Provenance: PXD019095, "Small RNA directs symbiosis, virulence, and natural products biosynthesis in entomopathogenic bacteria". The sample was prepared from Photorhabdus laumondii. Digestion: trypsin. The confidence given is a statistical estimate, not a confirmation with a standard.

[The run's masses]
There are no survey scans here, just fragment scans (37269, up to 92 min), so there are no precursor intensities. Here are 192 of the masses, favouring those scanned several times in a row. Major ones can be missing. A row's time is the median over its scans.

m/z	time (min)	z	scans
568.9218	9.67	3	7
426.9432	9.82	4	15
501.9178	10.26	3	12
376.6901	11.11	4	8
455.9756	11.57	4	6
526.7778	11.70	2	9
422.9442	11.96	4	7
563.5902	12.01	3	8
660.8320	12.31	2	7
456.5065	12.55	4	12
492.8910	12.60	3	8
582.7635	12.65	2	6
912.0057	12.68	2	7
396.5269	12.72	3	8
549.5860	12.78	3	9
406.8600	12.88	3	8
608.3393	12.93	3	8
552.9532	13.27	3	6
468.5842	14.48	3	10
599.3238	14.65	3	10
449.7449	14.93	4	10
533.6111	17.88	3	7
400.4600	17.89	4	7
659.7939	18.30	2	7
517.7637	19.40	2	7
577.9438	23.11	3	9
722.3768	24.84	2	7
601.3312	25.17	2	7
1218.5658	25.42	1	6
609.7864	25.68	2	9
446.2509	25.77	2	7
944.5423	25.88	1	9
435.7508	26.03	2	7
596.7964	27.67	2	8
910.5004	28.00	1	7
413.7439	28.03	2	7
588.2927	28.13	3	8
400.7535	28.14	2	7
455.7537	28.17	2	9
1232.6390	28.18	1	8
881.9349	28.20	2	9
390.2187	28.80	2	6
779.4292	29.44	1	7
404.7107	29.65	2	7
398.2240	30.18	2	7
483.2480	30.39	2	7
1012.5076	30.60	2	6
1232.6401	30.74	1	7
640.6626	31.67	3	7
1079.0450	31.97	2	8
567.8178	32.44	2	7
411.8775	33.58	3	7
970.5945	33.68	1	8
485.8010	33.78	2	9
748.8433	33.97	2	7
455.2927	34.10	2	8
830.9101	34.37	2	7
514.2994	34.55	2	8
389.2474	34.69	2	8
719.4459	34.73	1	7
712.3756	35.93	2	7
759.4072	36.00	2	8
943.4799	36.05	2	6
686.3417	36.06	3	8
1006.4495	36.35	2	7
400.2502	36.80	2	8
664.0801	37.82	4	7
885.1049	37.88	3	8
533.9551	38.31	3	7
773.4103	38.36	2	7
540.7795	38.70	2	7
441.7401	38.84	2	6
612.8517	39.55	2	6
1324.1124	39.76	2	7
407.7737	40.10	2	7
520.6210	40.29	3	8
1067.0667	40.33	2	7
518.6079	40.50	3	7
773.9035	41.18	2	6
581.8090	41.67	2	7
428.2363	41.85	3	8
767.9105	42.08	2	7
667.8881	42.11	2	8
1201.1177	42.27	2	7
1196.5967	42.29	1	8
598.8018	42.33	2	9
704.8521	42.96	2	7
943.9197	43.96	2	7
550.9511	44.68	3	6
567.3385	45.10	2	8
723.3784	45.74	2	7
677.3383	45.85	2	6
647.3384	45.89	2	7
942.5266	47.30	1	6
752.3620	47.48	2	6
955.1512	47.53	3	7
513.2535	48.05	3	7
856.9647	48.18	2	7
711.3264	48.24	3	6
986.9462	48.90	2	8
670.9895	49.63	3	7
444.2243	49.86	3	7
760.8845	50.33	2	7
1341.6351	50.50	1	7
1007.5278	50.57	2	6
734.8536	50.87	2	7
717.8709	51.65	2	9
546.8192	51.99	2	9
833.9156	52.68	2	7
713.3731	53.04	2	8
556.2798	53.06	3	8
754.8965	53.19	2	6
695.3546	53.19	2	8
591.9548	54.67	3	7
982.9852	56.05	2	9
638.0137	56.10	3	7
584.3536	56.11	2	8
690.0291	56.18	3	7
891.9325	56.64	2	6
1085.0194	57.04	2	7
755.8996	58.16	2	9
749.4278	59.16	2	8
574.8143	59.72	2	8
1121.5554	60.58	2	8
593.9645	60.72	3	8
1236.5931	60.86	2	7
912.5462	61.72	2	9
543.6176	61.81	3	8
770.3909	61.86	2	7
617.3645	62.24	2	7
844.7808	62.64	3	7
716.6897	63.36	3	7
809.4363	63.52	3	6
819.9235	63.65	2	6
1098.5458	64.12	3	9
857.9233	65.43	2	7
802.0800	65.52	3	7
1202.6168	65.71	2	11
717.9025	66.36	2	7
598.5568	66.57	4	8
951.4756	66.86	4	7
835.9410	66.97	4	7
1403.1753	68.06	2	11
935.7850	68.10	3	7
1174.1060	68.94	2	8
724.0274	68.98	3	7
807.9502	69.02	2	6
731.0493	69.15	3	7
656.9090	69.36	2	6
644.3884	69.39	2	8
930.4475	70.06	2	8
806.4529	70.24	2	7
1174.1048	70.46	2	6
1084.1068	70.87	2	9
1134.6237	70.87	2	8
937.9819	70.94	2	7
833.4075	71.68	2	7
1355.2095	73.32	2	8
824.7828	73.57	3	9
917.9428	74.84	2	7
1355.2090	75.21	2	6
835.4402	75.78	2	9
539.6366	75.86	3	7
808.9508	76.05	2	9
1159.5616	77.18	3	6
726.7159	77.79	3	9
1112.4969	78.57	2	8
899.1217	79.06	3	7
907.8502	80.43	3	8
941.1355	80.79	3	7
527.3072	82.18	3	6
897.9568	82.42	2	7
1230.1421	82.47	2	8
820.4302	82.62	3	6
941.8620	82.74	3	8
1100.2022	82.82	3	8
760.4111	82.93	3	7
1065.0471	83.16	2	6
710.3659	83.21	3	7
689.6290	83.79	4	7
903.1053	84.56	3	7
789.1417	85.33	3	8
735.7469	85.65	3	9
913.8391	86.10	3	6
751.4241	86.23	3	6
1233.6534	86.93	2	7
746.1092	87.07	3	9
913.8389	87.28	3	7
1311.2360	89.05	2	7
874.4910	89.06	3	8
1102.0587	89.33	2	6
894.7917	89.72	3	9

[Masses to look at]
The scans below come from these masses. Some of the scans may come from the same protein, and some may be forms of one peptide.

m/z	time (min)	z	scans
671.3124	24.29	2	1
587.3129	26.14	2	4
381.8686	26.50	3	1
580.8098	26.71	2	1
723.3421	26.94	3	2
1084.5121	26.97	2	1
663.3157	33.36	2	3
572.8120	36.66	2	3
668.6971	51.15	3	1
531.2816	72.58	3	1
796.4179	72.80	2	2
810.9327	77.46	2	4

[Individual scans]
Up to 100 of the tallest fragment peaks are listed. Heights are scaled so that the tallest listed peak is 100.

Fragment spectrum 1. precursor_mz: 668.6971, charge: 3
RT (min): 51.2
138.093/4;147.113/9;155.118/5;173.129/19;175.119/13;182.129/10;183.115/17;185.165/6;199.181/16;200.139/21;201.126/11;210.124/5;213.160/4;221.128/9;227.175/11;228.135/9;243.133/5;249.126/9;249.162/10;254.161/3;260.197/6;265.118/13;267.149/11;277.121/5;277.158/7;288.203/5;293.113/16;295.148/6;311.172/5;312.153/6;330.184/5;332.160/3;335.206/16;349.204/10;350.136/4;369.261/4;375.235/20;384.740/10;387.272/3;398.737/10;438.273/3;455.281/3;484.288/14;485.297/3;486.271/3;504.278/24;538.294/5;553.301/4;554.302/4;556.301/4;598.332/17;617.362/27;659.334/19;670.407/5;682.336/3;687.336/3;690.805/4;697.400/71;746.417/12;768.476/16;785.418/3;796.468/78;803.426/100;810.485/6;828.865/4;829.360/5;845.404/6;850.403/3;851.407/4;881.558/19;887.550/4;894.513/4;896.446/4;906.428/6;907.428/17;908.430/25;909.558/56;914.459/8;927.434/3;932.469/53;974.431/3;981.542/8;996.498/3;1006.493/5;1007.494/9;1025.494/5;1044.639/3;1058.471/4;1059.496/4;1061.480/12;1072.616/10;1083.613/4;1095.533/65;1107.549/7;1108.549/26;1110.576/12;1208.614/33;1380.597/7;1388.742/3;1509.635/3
Labelled peaks:
175.12,y1+ +R
288.20,y2+ +L
375.24,y3+ +S
504.28,y4+ +E
617.36,y5+ +L
803.43,y7+ +GE
932.47,y8+ +E
1095.53,y9+ +Y
1208.61,y10+ +I
213.16,b2+ +VL
369.26,b3+ +R
484.29,b4+ +D
598.33,b5+ +N
697.40,b6+ +V
349.20,b6++
796.47,b7+ +V
398.74,b7++
909.56,b8+ +I
455.28,b8++
1072.62,b9+ +Y
486.27,y4-H2O+
785.42,y7-H2O+
914.46,y8-H2O+
1388.74,y12-H2O+
185.17,a2+
768.48,a7+
881.56,a8+
173.13,internal-SL-CO
183.12,internal-SL-H2O
201.13,internal-SL
243.13,internal-EL
249.16,internal-IY-CO
265.12,internal-YE-CO
277.16,internal-IY
293.11,internal-YE
350.14,internal-YEG
485.30,b4+ 13C
Ranked matches:
* VLRDNVVIYEGELESLR (prob. 99%)
Source protein: Translation initiation factor IF-2 (infB, Q7MYY7)

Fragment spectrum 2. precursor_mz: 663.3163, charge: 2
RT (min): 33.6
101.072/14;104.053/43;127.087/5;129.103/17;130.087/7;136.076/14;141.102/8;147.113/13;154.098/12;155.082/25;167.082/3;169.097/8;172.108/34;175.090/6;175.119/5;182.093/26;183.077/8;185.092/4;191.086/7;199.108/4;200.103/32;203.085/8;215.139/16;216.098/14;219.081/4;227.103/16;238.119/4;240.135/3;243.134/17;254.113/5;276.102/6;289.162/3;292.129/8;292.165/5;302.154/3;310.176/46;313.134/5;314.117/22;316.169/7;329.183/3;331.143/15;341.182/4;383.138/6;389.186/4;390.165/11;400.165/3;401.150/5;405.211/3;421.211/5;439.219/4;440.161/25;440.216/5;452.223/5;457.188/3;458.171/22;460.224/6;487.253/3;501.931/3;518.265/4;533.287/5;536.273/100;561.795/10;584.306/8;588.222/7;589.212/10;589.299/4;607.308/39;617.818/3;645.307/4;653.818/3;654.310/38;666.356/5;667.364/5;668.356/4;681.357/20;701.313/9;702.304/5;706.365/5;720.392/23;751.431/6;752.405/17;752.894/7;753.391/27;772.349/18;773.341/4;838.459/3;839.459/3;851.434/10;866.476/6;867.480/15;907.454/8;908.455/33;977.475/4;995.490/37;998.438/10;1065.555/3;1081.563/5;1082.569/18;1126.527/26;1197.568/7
Labelled peaks:
147.11,y1+ +K
310.18,y2+ +Y
439.22,y3+ +E
536.27,y4+ +P
607.31,y5+ +A
720.39,y6+ +L
851.43,y7+ +M
908.46,y8+ +G
995.49,y9+ +S
1126.53,y10+ +M
1197.57,y11+ +A
200.10,b2+ +QA
331.14,b3+ +M
129.10,y1-H2O+
130.09,y1-NH3+
292.17,y2-H2O+
421.21,y3-H2O+
518.27,y4-H2O+
589.30,y5-H2O+
977.48,y9-H2O+
182.09,b2-H2O+
183.08,b2-NH3+
313.13,b3-H2O+
314.12,b3-NH3+
400.17,b4-H2O+
401.15,b4-NH3+
457.19,b5-H2O+
458.17,b5-NH3+
588.22,b6-H2O+
589.21,b6-NH3+
701.31,b7-H2O+
772.35,b8-H2O+
998.44,b10-H2O+
101.07,a1+
172.11,a2+
654.31,parent-H2O++
141.10,internal-AP-CO
169.10,internal-AP
175.09,internal-AM-CO
191.09,internal-MS-CO
199.11,internal-PE-CO
203.09,internal-AM
219.08,internal-MS
227.10,internal-PE
276.10,internal-MSG
302.15,internal-GML
316.17,internal-MLA
389.19,internal-SGML
390.17,internal-PEY
104.05,imm. M
136.08,imm. Y
773.34,b8-H2O+ 13C
Ranked matches:
* QAMSGMLAPEYK (prob. 99%)
Source protein: Translation initiation factor IF-2 (infB, Q7MYY7)

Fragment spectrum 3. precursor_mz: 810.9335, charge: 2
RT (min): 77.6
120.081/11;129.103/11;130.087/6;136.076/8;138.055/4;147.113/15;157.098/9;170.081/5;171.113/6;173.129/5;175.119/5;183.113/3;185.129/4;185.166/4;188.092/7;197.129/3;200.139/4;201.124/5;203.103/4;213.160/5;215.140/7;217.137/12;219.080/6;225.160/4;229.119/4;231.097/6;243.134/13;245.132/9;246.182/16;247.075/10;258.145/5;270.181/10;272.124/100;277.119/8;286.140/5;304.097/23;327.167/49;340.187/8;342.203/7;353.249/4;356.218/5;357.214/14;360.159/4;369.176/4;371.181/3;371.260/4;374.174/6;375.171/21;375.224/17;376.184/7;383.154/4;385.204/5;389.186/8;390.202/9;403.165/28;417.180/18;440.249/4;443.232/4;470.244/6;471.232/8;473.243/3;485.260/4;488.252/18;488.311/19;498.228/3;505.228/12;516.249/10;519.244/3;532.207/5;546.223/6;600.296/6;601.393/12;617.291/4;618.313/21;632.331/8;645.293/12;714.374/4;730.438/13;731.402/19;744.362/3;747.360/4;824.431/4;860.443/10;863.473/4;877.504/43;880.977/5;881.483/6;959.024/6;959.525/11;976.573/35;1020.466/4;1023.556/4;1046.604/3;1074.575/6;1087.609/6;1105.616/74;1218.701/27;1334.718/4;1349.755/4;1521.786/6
Labelled peaks:
147.11,y1+ +K
246.18,y2+ +V
375.22,y3+ +E
488.31,y4+ +I
601.39,y5+ +I
730.44,y6+ +E
877.50,y7+ +F
976.57,y8+ +V
1105.62,y9+ +E
1218.70,y10+ +I
1521.79,y13+ +GDM
157.10,b2+ +VG
272.12,b3+ +D
403.17,b4+ +M
516.25,b5+ +I
645.29,b6+ +E
744.36,b7+ +V
1020.47,b9+ +FE
130.09,y1-NH3+
357.21,y3-H2O+
1087.61,y9-H2O+
129.10,a2+
375.17,a4+
488.25,a5+
617.29,a6+
201.12,internal-EV-CO
215.14,internal-IE-CO
217.14,internal-MI-CO
219.08,internal-DM-CO
229.12,internal-EV
243.13,internal-IE
245.13,internal-MI
247.08,internal-DM
277.12,internal-FE
304.10,internal-GDM
342.20,internal-IEV
356.22,internal-EII
360.16,internal-DMI
374.17,internal-MIE
376.18,internal-EVF
390.20,internal-FEI
417.18,internal-GDMI
473.24,internal-MIEV
485.26,internal-EIIE
505.23,internal-EVFE
120.08,imm. F
Ranked matches:
* VGDMIEVFEIIEVK (prob. 99%)
Source protein: Translation initiation factor IF-2 (infB, Q7MYY7)

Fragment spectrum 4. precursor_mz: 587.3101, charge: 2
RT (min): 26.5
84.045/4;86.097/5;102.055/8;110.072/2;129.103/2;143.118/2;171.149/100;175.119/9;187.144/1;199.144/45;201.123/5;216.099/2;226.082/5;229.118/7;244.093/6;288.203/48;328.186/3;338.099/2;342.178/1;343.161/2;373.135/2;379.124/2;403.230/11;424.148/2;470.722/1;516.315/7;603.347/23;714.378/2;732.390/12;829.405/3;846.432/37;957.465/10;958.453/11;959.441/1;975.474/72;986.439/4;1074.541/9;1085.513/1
Labelled peaks:
175.12,y1+ +R
288.20,y2+ +L
403.23,y3+ +D
516.32,y4+ +L
603.35,y5+ +S
732.39,y6+ +E
846.43,y7+ +N
975.47,y8+ +E
1074.54,y9+ +V
199.14,b2+ +VV
328.19,b3+ +E
714.38,y6-H2O+
829.41,y7-NH3+
957.47,y8-H2O+
958.45,y8-NH3+
171.15,a2+
201.12,internal-SL
216.10,internal-EN-CO
226.08,internal-EN-H2O
229.12,internal-VE
244.09,internal-EN
343.16,internal-VEN
373.14,internal-ENE
84.05,imm. E-H2O
86.10,imm. L/I
102.06,imm. E
959.44,y8-NH3+ 13C
Ranked matches:
* VVENESLDLR (prob. 99%)
Source protein: Translation initiation factor IF-2 (infB, Q7MYY7)

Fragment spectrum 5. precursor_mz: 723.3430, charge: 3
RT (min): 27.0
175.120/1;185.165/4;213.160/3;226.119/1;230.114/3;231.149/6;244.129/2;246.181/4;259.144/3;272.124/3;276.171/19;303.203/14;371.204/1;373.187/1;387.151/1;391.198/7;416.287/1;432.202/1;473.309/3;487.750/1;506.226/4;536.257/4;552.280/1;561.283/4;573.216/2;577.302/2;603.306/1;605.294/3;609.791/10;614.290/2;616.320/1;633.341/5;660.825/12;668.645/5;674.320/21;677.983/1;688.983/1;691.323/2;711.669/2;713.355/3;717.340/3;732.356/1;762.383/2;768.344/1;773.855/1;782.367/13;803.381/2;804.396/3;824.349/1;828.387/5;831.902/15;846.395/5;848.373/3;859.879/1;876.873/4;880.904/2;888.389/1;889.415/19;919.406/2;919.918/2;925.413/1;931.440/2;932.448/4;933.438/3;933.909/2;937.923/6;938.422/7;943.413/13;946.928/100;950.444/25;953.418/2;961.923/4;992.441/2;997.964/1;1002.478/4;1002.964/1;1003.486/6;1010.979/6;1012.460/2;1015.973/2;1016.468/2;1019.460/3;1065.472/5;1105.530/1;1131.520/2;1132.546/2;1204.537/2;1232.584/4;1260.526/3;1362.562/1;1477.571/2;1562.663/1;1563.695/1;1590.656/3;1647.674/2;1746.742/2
Labelled peaks:
246.18,y2+ +VK
303.20,y3+ +G
416.29,y4+ +I
473.31,y5+ +G
633.34,y6+ +C(cam)
762.38,y7+ +E
950.44,y9+ +GM
1065.47,y10+ +N(deam)
660.83,y12++ +VR
782.37,y14++ +NE
831.90,y15++ +V
889.42,y16++ +D
946.93,y17++ +D
1010.98,y18++ +K
674.32,y18+++
276.17,b2+ +FK
391.20,b3+ +D
506.23,b4+ +D
605.29,b5+ +V
848.37,b7+ +NE
552.28,b9++ +VR
609.79,b10++ +N(deam)
768.34,b13++ +GME
876.87,b15++ +C(cam)G
961.92,b17++ +IG
1204.54,y11-NH3+
773.86,y14-NH3++
880.90,y16-NH3++
937.92,y17-H2O++
938.42,y17-NH3++
259.14,b2-NH3+
373.19,b3-H2O+
953.42,b17-NH3++
577.30,a5+
717.34,parent-H2O+++
244.13,internal-KD
371.20,internal-VRN(deam)
Ranked matches:
* FKDDVNEVRN(deam)GMEC(cam)GIGVK (prob. 99%)
Source protein: Translation initiation factor IF-2 (infB, Q7MYY7)

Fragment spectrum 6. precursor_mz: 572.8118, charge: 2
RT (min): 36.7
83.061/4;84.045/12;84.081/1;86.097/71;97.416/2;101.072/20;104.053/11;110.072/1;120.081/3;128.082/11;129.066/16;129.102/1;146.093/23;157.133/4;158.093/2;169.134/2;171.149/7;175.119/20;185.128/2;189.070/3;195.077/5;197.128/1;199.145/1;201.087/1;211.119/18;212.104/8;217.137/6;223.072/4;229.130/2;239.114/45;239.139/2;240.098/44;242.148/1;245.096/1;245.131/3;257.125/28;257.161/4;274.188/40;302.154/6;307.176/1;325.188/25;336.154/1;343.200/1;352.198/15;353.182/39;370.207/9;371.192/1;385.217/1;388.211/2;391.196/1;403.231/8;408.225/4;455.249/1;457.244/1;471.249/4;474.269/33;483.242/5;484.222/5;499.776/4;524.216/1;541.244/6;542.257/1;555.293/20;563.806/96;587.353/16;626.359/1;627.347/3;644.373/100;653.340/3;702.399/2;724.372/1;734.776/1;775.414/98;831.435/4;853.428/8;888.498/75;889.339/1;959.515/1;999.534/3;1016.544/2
Labelled peaks:
175.12,y1+ +R
274.19,y2+ +V
403.23,y3+ +E
474.27,y4+ +A
587.35,y5+ +L
644.37,y6+ +G
775.41,y7+ +M
388.21,y7++
888.50,y8+ +I
257.13,b2+ +QQ
370.21,b3+ +I
158.09,y1-NH3+
257.16,y2-NH3+
385.22,y3-H2O+
457.24,y4-NH3+
626.36,y6-H2O+
627.35,y6-NH3+
999.53,y9-NH3+
499.78,y9-H2O++
239.11,b2-H2O+
240.10,b2-NH3+
352.20,b3-H2O+
353.18,b3-NH3+
483.24,b4-H2O+
484.22,b4-NH3+
541.24,b5-NH3+
653.34,b6-H2O+
853.43,b8-H2O+
101.07,a1+
229.13,a2+
563.81,parent-H2O++
157.13,internal-LA-CO
185.13,internal-LA
189.07,internal-MG
201.09,internal-AE
217.14,internal-IM-CO
242.15,internal-QI
245.13,internal-IM
302.15,internal-IMG
371.19,internal-GLAE
84.05,imm. E-H2O
86.10,imm. L/I
104.05,imm. M
Ranked matches:
* QQIMGLAEVR (prob. 99%)
Source protein: Translation initiation factor IF-2 (infB, Q7MYY7)

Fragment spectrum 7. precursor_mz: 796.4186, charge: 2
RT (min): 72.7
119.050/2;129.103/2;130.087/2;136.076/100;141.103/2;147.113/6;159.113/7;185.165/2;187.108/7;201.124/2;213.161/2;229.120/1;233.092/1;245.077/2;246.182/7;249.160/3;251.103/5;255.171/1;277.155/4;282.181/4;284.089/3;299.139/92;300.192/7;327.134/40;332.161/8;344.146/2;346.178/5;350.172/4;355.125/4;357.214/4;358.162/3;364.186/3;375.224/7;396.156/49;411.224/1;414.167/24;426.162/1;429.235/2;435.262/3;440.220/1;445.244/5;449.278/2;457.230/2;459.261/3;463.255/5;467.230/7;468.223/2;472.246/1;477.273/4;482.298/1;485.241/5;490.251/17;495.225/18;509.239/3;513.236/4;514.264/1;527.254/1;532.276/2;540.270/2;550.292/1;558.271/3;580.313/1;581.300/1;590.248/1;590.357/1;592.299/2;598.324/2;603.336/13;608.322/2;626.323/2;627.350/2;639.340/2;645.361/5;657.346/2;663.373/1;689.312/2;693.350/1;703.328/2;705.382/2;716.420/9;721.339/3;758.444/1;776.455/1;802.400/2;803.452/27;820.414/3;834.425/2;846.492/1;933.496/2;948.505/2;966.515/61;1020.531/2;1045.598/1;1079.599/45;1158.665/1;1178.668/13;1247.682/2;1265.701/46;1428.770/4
Labelled peaks:
147.11,y1+ +K
246.18,y2+ +V
375.22,y3+ +E
490.25,y4+ +D
603.34,y5+ +I
716.42,y6+ +L
803.45,y7+ +S
966.52,y8+ +Y
1079.60,y9+ +I
1178.67,y10+ +V
1265.70,y11+ +S
1428.77,y12+ +Y
327.13,b2+ +YY
414.17,b3+ +S
513.24,b4+ +V
626.32,b5+ +I
129.10,y1-H2O+
130.09,y1-NH3+
357.21,y3-H2O+
472.25,y4-H2O+
948.51,y8-H2O+
1247.68,y11-H2O+
396.16,b3-H2O+
495.23,b4-H2O+
299.14,a2+
485.24,a4+
598.32,a5+
159.11,internal-SV-CO
185.17,internal-VI-CO
187.11,internal-SV
201.12,internal-SL
213.16,internal-VI
229.12,internal-ID
233.09,internal-YS-H2O
245.08,internal-DE
249.16,internal-IY-CO
251.10,internal-YS
277.16,internal-IY
282.18,internal-SVI-H2O
300.19,internal-SVI
332.16,internal-YSV-H2O
344.15,internal-DEV
346.18,internal-IYS-H2O
350.17,internal-YSV
358.16,internal-IDE
364.19,internal-IYS
429.24,internal-SLID
457.23,internal-IDEV
463.26,internal-YSVI
477.27,internal-IYSL
136.08,imm. Y
Ranked matches:
* YYSVIYSLIDEVK (prob. 99%)
Source protein: Translation initiation factor IF-2 (infB, Q7MYY7)

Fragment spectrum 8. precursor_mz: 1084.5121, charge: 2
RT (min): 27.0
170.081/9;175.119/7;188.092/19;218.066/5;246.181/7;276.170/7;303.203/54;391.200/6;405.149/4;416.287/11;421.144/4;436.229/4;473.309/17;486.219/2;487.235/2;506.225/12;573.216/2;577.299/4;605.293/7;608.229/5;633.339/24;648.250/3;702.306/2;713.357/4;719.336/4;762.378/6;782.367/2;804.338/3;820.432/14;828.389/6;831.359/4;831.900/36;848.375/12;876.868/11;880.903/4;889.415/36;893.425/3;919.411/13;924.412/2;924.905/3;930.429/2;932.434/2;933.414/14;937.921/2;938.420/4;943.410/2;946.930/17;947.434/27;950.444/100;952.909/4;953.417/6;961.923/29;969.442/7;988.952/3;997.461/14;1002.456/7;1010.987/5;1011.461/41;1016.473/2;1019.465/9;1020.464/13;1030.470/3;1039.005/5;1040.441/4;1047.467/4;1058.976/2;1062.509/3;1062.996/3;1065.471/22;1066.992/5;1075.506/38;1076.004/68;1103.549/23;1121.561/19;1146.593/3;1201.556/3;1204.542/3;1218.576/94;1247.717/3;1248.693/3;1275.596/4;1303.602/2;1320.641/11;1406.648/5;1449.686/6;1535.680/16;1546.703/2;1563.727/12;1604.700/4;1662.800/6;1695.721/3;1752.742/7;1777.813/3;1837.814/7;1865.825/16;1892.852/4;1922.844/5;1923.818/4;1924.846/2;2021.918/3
Same neutral mass as scan 5, in a different charge state and at about the same time. The peaks in common include scan 5's y6+, y7+, y9+, y10+, y14++, y15++, y16++ and y17++.
Labelled peaks:
246.18,y2+ +VK
303.20,y3+ +G
416.29,y4+ +I
473.31,y5+ +G
633.34,y6+ +C(cam)
762.38,y7+ +E
893.43,y8+ +M
950.44,y9+ +G
1065.47,y10+ +N(deam)
1320.64,y12+ +VR
1449.69,y13+ +E
1563.73,y14+ +N
782.37,y14++
1662.80,y15+ +V
831.90,y15++
1777.81,y16+ +D
889.42,y16++
1892.85,y17+ +D
946.93,y17++
276.17,b2+ +FK
391.20,b3+ +D
506.23,b4+ +D
605.29,b5+ +V
719.34,b6+ +N
848.38,b7+ +E
1103.55,b9+ +VR
1218.58,b10+ +N(deam)
1275.60,b11+ +G
1406.65,b12+ +M
1535.68,b13+ +E
1695.72,b14+ +C(cam)
1752.74,b15+ +G
876.87,b15++
1865.83,b16+ +I
933.41,b16++
1922.84,b17+ +G
961.92,b17++
2021.92,b18+ +V
1011.46,b18++
932.43,y9-H2O+
1047.47,y10-H2O+
1204.54,y11-NH3+
1546.70,y14-NH3+
880.90,y16-NH3++
937.92,y17-H2O++
938.42,y17-NH3++
702.31,b6-NH3+
831.36,b7-NH3+
930.43,b8-NH3+
1201.56,b10-NH3+
924.41,b16-H2O++
924.91,b16-NH3++
952.91,b17-H2O++
953.42,b17-NH3++
1002.46,b18-H2O++
577.30,a5+
1837.81,a16+
1075.51,parent-H2O++
1076.00,parent-NH3++
947.43,y17++ 13C
1923.82,b17+ 13C
1924.85,b17+ 13C2
Ranked matches:
* FKDDVNEVRN(deam)GMEC(cam)GIGVK (prob. 98%)
Source protein: Translation initiation factor IF-2 (infB, Q7MYY7)

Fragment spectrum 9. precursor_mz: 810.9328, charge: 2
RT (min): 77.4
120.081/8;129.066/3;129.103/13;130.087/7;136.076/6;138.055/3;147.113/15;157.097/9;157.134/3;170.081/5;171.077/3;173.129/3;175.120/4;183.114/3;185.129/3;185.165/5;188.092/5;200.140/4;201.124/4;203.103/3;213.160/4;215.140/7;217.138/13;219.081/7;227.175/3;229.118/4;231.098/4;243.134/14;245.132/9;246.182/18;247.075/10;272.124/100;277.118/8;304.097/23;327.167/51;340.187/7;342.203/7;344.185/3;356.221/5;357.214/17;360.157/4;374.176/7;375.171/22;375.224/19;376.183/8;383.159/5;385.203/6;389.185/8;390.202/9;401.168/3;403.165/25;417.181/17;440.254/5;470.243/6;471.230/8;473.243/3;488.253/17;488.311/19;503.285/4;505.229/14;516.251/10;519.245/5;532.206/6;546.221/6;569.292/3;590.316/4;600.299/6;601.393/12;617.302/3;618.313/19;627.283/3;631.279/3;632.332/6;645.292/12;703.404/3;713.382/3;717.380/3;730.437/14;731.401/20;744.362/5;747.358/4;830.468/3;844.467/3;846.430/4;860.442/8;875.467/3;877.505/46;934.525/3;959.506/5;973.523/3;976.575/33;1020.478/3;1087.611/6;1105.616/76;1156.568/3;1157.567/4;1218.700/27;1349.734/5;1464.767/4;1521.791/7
Same precursor as scan 3 and at about the same time. The peaks in common include that scan's y4+, y5+, y6+, y7+, y8+, y9+, y10+ and y13+.
Labelled peaks:
147.11,y1+ +K
246.18,y2+ +V
375.22,y3+ +E
488.31,y4+ +I
601.39,y5+ +I
730.44,y6+ +E
877.51,y7+ +F
976.58,y8+ +V
1105.62,y9+ +E
1218.70,y10+ +I
1349.73,y11+ +M
1464.77,y12+ +D
1521.79,y13+ +G
157.10,b2+ +VG
272.12,b3+ +D
403.17,b4+ +M
516.25,b5+ +I
645.29,b6+ +E
744.36,b7+ +V
1020.48,b9+ +FE
130.09,y1-NH3+
357.21,y3-H2O+
1087.61,y9-H2O+
627.28,b6-H2O+
129.10,a2+
375.17,a4+
488.25,a5+
617.30,a6+
201.12,internal-EV-CO
215.14,internal-IE-CO
217.14,internal-MI-CO
219.08,internal-DM-CO
227.18,internal-II
229.12,internal-EV
243.13,internal-IE
245.13,internal-MI
247.08,internal-DM
277.12,internal-FE
304.10,internal-GDM
342.20,internal-IEV
356.22,internal-EII
360.16,internal-DMI
374.18,internal-MIE
376.18,internal-EVF
390.20,internal-FEI
417.18,internal-GDMI
473.24,internal-MIEV
503.29,internal-FEII
505.23,internal-EVFE
120.08,imm. F
Ranked matches:
* VGDMIEVFEIIEVK (prob. 99%)
Source protein: Translation initiation factor IF-2 (infB, Q7MYY7)

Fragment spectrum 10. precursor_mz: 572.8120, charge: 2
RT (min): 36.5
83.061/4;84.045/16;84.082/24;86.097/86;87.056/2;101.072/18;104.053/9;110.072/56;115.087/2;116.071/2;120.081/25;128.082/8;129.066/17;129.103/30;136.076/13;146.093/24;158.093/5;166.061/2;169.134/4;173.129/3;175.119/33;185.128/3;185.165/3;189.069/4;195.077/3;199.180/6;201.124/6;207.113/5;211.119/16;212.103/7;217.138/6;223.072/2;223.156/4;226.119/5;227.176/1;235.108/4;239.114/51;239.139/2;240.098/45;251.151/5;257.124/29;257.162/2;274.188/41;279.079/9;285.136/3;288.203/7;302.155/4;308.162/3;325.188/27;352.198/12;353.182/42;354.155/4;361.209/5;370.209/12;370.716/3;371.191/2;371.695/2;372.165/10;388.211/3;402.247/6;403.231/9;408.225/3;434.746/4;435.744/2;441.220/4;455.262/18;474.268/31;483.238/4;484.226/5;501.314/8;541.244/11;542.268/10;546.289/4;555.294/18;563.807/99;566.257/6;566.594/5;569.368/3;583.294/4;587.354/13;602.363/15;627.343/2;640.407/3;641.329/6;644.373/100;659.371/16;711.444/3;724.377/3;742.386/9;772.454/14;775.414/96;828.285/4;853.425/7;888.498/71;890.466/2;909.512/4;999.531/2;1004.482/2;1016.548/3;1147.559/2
The same precursor as scan 6 and at about the same time. Shared peaks include scan 6's y2+, y3+, y4+, y5+, y6+, y7+, y7++ and y8+.
Labelled peaks:
175.12,y1+ +R
274.19,y2+ +V
403.23,y3+ +E
474.27,y4+ +A
587.35,y5+ +L
644.37,y6+ +G
775.41,y7+ +M
388.21,y7++
888.50,y8+ +I
1016.55,y9+ +Q
257.12,b2+ +QQ
370.21,b3+ +I
742.39,b7+
158.09,y1-NH3+
257.16,y2-NH3+
627.34,y6-NH3+
435.74,y8-H2O++
999.53,y9-NH3+
239.11,b2-H2O+
240.10,b2-NH3+
352.20,b3-H2O+
353.18,b3-NH3+
483.24,b4-H2O+
484.23,b4-NH3+
541.24,b5-NH3+
724.38,b7-H2O+
853.43,b8-H2O+
101.07,a1+
563.81,parent-H2O++
185.13,internal-LA
189.07,internal-MG
302.16,internal-IMG
371.19,internal-GLAE
84.05,imm. E-H2O
86.10,imm. L/I
104.05,imm. M
Ranked matches:
* QQIMGLAEVR (prob. 99%)
Source protein: Translation initiation factor IF-2 (infB, Q7MYY7)
Another precursor seems to contribute: AYHLLEELR (2+), giving b2+ 235.11, y2+ 288.20, b3+ 372.17, y4+ 546.29, y5+ 659.37, y6+ 772.45, y7+ 909.51

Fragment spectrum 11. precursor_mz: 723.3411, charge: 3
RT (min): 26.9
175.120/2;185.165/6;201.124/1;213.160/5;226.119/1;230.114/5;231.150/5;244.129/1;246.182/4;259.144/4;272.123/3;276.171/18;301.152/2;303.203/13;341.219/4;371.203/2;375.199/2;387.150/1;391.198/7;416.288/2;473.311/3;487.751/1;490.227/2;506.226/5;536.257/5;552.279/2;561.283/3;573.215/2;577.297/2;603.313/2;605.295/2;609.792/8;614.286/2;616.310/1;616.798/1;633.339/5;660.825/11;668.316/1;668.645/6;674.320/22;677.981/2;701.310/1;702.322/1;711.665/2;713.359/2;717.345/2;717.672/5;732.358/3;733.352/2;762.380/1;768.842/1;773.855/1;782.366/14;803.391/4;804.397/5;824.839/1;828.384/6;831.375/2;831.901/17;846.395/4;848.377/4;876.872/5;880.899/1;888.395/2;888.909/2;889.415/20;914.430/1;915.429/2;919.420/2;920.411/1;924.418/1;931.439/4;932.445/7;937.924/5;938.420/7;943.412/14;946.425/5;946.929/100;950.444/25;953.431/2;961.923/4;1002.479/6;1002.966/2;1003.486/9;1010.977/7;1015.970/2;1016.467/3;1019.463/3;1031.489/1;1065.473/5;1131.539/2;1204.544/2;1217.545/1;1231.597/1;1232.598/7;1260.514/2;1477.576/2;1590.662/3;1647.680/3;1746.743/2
Same precursor as scan 5 and at about the same time. Shared peaks include scan 5's y10+, y12++, y14++, y15++, y16++, y17++, y18++ and y18+++.
Labelled peaks:
246.18,y2+ +VK
303.20,y3+ +G
416.29,y4+ +I
473.31,y5+ +G
633.34,y6+ +C(cam)
762.38,y7+ +E
950.44,y9+ +GM
1065.47,y10+ +N(deam)
660.83,y12++ +VR
782.37,y14++ +NE
831.90,y15++ +V
889.42,y16++ +D
946.93,y17++ +D
1010.98,y18++ +K
674.32,y18+++
276.17,b2+ +FK
391.20,b3+ +D
506.23,b4+ +D
605.30,b5+ +V
848.38,b7+ +NE
552.28,b9++ +VR
609.79,b10++ +N(deam)
876.87,b15++
961.92,b17++ +IG
616.31,y6-NH3+
1204.54,y11-NH3+
773.86,y14-NH3++
880.90,y16-NH3++
937.92,y17-H2O++
938.42,y17-NH3++
259.14,b2-NH3+
577.30,a5+
717.35,parent-H2O+++
717.67,parent-NH3+++
244.13,internal-KD
371.20,internal-VRN(deam)
Ranked matches:
* FKDDVNEVRN(deam)GMEC(cam)GIGVK (prob. 99%)
Source protein: Translation initiation factor IF-2 (infB, Q7MYY7)

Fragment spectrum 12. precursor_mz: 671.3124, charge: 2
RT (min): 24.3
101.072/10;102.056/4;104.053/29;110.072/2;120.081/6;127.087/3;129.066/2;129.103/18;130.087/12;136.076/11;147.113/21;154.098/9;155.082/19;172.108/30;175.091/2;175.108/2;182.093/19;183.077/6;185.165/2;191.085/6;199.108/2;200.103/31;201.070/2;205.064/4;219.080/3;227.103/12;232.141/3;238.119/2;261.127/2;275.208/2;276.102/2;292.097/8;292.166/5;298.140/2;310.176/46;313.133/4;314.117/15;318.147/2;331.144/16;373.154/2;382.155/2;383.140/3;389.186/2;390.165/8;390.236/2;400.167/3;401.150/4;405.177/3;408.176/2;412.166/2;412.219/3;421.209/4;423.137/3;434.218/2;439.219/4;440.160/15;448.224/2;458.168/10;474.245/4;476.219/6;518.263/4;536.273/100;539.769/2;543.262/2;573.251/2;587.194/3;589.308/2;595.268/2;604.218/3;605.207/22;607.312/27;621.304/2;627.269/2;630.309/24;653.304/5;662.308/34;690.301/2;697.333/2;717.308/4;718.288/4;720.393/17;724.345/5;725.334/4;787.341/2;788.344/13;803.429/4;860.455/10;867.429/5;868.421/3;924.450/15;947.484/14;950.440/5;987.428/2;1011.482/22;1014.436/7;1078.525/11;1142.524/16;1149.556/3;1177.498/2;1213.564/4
Against scan 2, the neutral mass is about 15.99 Da heavier. Shared peaks include that scan's b2+, b3+, y1+, y2+, y3+, y4+, y5+ and y6+. Shifted by that mass: scan 2's y7+ to 867.43, y8+ to 924.45, y9+ to 1011.48, y10+ to 1142.52, y11+ to 1213.56.
Labelled peaks:
147.11,y1+ +K
310.18,y2+ +Y
439.22,y3+ +E
536.27,y4+ +P
607.31,y5+ +A
720.39,y6+ +L
867.43,y7+ +M(ox)
434.22,y7++
924.45,y8+ +G
1011.48,y9+ +S
1142.52,y10+ +M
1213.56,y11+ +A
200.10,b2+ +QA
331.14,b3+ +M
129.10,y1-H2O+
130.09,y1-NH3+
292.17,y2-H2O+
421.21,y3-H2O+
518.26,y4-H2O+
803.43,y7-CH4SO+
860.46,y8-CH4SO+
947.48,y9-CH4SO+
1078.53,y10-CH4SO+
1149.56,y11-CH4SO+
182.09,b2-H2O+
183.08,b2-NH3+
313.13,b3-H2O+
314.12,b3-NH3+
400.17,b4-H2O+
401.15,b4-NH3+
458.17,b5-NH3+
604.22,b6-H2O+
605.21,b6-NH3+
717.31,b7-H2O+
718.29,b7-NH3+
788.34,b8-H2O+
1014.44,b10-H2O+
1177.50,b11-H2O+
101.07,a1+
172.11,a2+
662.31,parent-H2O++
191.09,internal-MS-CO
199.11,internal-PE-CO
201.07,internal-MS-H2O
205.06,internal-GM(ox)
219.08,internal-MS
227.10,internal-PE
261.13,internal-M(ox)L
276.10,internal-MSG
292.10,internal-SGM(ox)
298.14,internal-APE
318.15,internal-GM(ox)L
389.19,internal-GM(ox)LA
390.17,internal-PEY
405.18,internal-SGM(ox)L
423.14,internal-MSGM(ox)
102.06,imm. E
104.05,imm. M
136.08,imm. Y
868.42,y7+ 13C
Ranked matches:
* QAMSGM(ox)LAPEYK (prob. 99%)
Source protein: Translation initiation factor IF-2 (infB, Q7MYY7)

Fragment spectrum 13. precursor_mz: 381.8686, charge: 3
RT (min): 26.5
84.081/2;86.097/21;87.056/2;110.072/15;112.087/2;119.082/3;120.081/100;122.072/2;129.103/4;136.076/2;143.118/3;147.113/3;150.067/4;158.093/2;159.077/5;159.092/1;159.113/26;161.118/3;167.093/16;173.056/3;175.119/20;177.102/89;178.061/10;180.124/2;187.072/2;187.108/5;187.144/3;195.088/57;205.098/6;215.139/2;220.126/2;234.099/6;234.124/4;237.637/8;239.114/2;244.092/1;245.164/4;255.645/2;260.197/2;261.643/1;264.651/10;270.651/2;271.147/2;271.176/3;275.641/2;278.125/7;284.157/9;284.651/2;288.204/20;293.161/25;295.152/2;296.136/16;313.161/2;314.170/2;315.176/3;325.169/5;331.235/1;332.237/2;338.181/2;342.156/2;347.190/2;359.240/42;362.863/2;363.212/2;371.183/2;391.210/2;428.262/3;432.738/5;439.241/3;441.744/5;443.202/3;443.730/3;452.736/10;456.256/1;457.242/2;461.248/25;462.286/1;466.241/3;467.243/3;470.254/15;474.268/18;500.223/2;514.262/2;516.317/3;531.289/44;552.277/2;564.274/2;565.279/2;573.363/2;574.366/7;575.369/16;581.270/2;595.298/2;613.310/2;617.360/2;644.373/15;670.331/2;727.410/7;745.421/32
Compared with scan 6, the neutral mass is about 1.03 Da lighter. Recurring here: that scan's y1+, y4+ and y6+.
Labelled peaks:
175.12,y1+ +R
474.27,y4+ +AEV
237.64,y4++
644.37,y6+ +GL
500.22,b4+
670.33,b6+ +GL
158.09,y1-NH3+
456.26,y4-H2O+
457.24,y4-NH3+
727.41,y7-CH4SO+
86.10,imm. L/I
112.09,imm. R-NH3
Ranked matches:
* (pyro)-QQIM(ox)GLAEVR (prob. 70%)
* (pyro)-QQIM(ox)LGAEVR (prob. 15%)
The peaks leave doubt about the order of one residue pair.
Source protein: Translation initiation factor IF-2 (infB, Q7MYY7), if the peptide is right

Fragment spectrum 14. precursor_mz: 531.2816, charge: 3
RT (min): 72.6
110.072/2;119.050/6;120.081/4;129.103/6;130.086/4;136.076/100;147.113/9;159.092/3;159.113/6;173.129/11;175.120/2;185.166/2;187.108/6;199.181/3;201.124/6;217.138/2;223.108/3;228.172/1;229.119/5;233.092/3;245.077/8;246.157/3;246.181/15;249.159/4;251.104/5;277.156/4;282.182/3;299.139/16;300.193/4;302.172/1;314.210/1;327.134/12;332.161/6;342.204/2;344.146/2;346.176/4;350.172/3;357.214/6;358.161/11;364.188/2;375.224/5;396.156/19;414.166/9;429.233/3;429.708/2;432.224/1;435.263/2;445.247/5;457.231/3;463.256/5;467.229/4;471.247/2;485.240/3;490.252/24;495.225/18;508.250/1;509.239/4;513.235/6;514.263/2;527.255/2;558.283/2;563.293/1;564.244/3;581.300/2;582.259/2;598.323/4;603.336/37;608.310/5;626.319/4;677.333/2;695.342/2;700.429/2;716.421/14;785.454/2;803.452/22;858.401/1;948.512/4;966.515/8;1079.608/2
The same neutral mass as scan 7, at another charge and at about the same time. Recurring here: scan 7's y2+, y3+, y4+, y5+, y6+, y7+, y8+ and y9+.
Labelled peaks:
147.11,y1+ +K
246.18,y2+ +V
375.22,y3+ +E
490.25,y4+ +D
603.34,y5+ +I
302.17,y5++
716.42,y6+ +L
803.45,y7+ +S
966.52,y8+ +Y
1079.61,y9+ +I
327.13,b2+ +YY
414.17,b3+ +S
513.24,b4+ +V
626.32,b5+ +I
129.10,y1-H2O+
130.09,y1-NH3+
228.17,y2-H2O+
357.21,y3-H2O+
948.51,y8-H2O+
396.16,b3-H2O+
495.23,b4-H2O+
608.31,b5-H2O+
858.40,b7-H2O+
299.14,a2+
485.24,a4+
598.32,a5+
159.11,internal-SV-CO
173.13,internal-SL-CO
187.11,internal-SV
201.12,internal-SL
223.11,internal-YS-CO
229.12,internal-ID
233.09,internal-YS-H2O
245.08,internal-DE
249.16,internal-IY-CO
251.10,internal-YS
277.16,internal-IY
282.18,internal-SVI-H2O
300.19,internal-SVI
314.21,internal-SLI
332.16,internal-YSV-H2O
342.20,internal-LID
344.15,internal-DEV
346.18,internal-IYS-H2O
350.17,internal-YSV
358.16,internal-IDE
364.19,internal-IYS
429.23,internal-SLID
457.23,internal-IDEV
463.26,internal-YSVI
471.25,internal-LIDE
136.08,imm. Y
Ranked matches:
* YYSVIYSLIDEVK (prob. 99%)
Source protein: Translation initiation factor IF-2 (infB, Q7MYY7)

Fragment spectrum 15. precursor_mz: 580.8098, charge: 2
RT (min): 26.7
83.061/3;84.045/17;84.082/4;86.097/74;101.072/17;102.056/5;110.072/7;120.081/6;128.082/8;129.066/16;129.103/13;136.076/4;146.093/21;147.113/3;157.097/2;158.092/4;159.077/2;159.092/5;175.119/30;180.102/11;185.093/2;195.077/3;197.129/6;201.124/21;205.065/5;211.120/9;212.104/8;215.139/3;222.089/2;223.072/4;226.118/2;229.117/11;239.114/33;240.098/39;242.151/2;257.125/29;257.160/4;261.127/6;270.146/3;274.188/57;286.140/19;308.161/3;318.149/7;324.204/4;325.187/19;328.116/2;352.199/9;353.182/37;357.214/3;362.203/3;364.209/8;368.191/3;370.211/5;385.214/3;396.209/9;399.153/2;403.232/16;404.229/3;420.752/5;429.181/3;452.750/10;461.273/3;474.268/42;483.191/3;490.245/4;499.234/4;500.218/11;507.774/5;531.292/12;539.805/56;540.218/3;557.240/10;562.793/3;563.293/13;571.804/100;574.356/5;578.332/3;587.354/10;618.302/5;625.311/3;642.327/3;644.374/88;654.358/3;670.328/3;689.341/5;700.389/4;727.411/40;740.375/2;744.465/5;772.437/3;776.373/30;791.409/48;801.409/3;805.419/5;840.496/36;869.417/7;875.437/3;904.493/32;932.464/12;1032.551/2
Relative to scan 10, this peptide measures about 16.00 Da heavier. Recurring here: that scan's b2+, b3+, y1+, y2+, y3+, y4+, y5+ and y6+. Moved by the same mass, divided by the ion's charge: scan 10's y7+ to 791.41, y7++ to 396.21, y8+ to 904.49, y9+ to 1032.55.
Labelled peaks:
175.12,y1+ +R
274.19,y2+ +V
403.23,y3+ +E
474.27,y4+ +A
587.35,y5+ +L
644.37,y6+ +G
791.41,y7+ +M(ox)
396.21,y7++
904.49,y8+ +I
452.75,y8++
1032.55,y9+ +Q
257.13,b2+ +QQ
370.21,b3+ +I
158.09,y1-NH3+
257.16,y2-NH3+
385.21,y3-H2O+
727.41,y7-CH4SO+
364.21,y7-CH4SO++
840.50,y8-CH4SO+
420.75,y8-CH4SO++
507.77,y9-H2O++
239.11,b2-H2O+
240.10,b2-NH3+
352.20,b3-H2O+
353.18,b3-NH3+
499.23,b4-H2O+
500.22,b4-NH3+
557.24,b5-NH3+
670.33,b6-NH3+
740.38,b7-H2O+
869.42,b8-H2O+
101.07,a1+
571.80,parent-H2O++
201.12,internal-EV-CO
205.07,internal-M(ox)G
229.12,internal-EV
242.15,internal-QI
261.13,internal-IM(ox)
318.15,internal-IM(ox)G
84.05,imm. E-H2O
86.10,imm. L/I
102.06,imm. E
404.23,y3+ 13C
Ranked matches:
* QQIM(ox)GLAEVR (prob. 99%)
Source protein: Translation initiation factor IF-2 (infB, Q7MYY7)

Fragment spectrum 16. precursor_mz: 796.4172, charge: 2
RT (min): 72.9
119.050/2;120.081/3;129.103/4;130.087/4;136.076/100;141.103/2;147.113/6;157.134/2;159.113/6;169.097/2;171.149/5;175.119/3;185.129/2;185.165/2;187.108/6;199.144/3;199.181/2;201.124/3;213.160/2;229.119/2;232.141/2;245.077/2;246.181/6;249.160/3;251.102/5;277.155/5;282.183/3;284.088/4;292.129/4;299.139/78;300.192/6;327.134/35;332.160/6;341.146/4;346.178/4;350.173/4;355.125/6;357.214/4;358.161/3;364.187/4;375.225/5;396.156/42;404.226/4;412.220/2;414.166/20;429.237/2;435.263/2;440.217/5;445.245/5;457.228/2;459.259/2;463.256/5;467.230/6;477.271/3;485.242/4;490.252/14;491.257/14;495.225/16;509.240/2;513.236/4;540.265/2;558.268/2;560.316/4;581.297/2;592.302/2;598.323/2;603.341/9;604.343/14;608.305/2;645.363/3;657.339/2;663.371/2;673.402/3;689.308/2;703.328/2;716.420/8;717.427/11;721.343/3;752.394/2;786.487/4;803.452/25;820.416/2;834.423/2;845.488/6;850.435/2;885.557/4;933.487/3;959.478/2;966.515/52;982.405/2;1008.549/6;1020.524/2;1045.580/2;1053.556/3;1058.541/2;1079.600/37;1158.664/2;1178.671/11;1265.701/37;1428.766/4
Same precursor as scan 7 and at about the same time. Recurring here: scan 7's y5+, y6+, y7+, y8+, y9+, y10+, y11+ and y12+.
Labelled peaks:
147.11,y1+ +K
246.18,y2+ +V
375.23,y3+ +E
490.25,y4+ +D
603.34,y5+ +I
716.42,y6+ +L
803.45,y7+ +S
966.52,y8+ +Y
1079.60,y9+ +I
1178.67,y10+ +V
1265.70,y11+ +S
1428.77,y12+ +Y
327.13,b2+ +YY
414.17,b3+ +S
513.24,b4+ +V
129.10,y1-H2O+
130.09,y1-NH3+
357.21,y3-H2O+
396.16,b3-H2O+
495.23,b4-H2O+
608.31,b5-H2O+
299.14,a2+
485.24,a4+
159.11,internal-SV-CO
169.10,internal-SV-H2O
185.17,internal-VI-CO
187.11,internal-SV
201.12,internal-SL
213.16,internal-VI
229.12,internal-ID
245.08,internal-DE
249.16,internal-IY-CO
251.10,internal-YS
277.16,internal-IY
282.18,internal-SVI-H2O
300.19,internal-SVI
332.16,internal-YSV-H2O
346.18,internal-IYS-H2O
350.17,internal-YSV
358.16,internal-IDE
364.19,internal-IYS
429.24,internal-SLID
457.23,internal-IDEV
463.26,internal-YSVI
477.27,internal-IYSL
136.08,imm. Y
Ranked matches:
* YYSVIYSLIDEVK (prob. 99%)
Source protein: Translation initiation factor IF-2 (infB, Q7MYY7)

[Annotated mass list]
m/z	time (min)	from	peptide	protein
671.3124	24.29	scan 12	QAMSGM(ox)LAPEYK	infB
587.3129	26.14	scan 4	VVENESLDLR	infB
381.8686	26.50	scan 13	(pyro)-QQIM(ox)GLAEVR (uncertain)	infB, if the peptide is right
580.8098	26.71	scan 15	QQIM(ox)GLAEVR	infB
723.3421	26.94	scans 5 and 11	FKDDVNEVRN(deam)GMEC(cam)GIGVK	infB
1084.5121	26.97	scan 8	FKDDVNEVRN(deam)GMEC(cam)GIGVK	infB
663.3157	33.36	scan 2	QAMSGMLAPEYK	infB
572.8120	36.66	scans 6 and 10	QQIMGLAEVR	infB
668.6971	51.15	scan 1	VLRDNVVIYEGELESLR	infB
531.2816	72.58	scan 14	YYSVIYSLIDEVK	infB
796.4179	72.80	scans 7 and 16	YYSVIYSLIDEVK	infB
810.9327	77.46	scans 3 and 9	VGDMIEVFEIIEVK	infB

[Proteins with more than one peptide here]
- Scans 1, 2, 3, 4, 5, 6, 7, 8, 9, 10, 11, 12, 14, 15 and 16: 7 peptides of Translation initiation factor IF-2 (infB, Q7MYY7). These scans cover residues 776-820, 849-865, 867-885 and 892-905 of its 909 residues. Scan 13 may belong here too.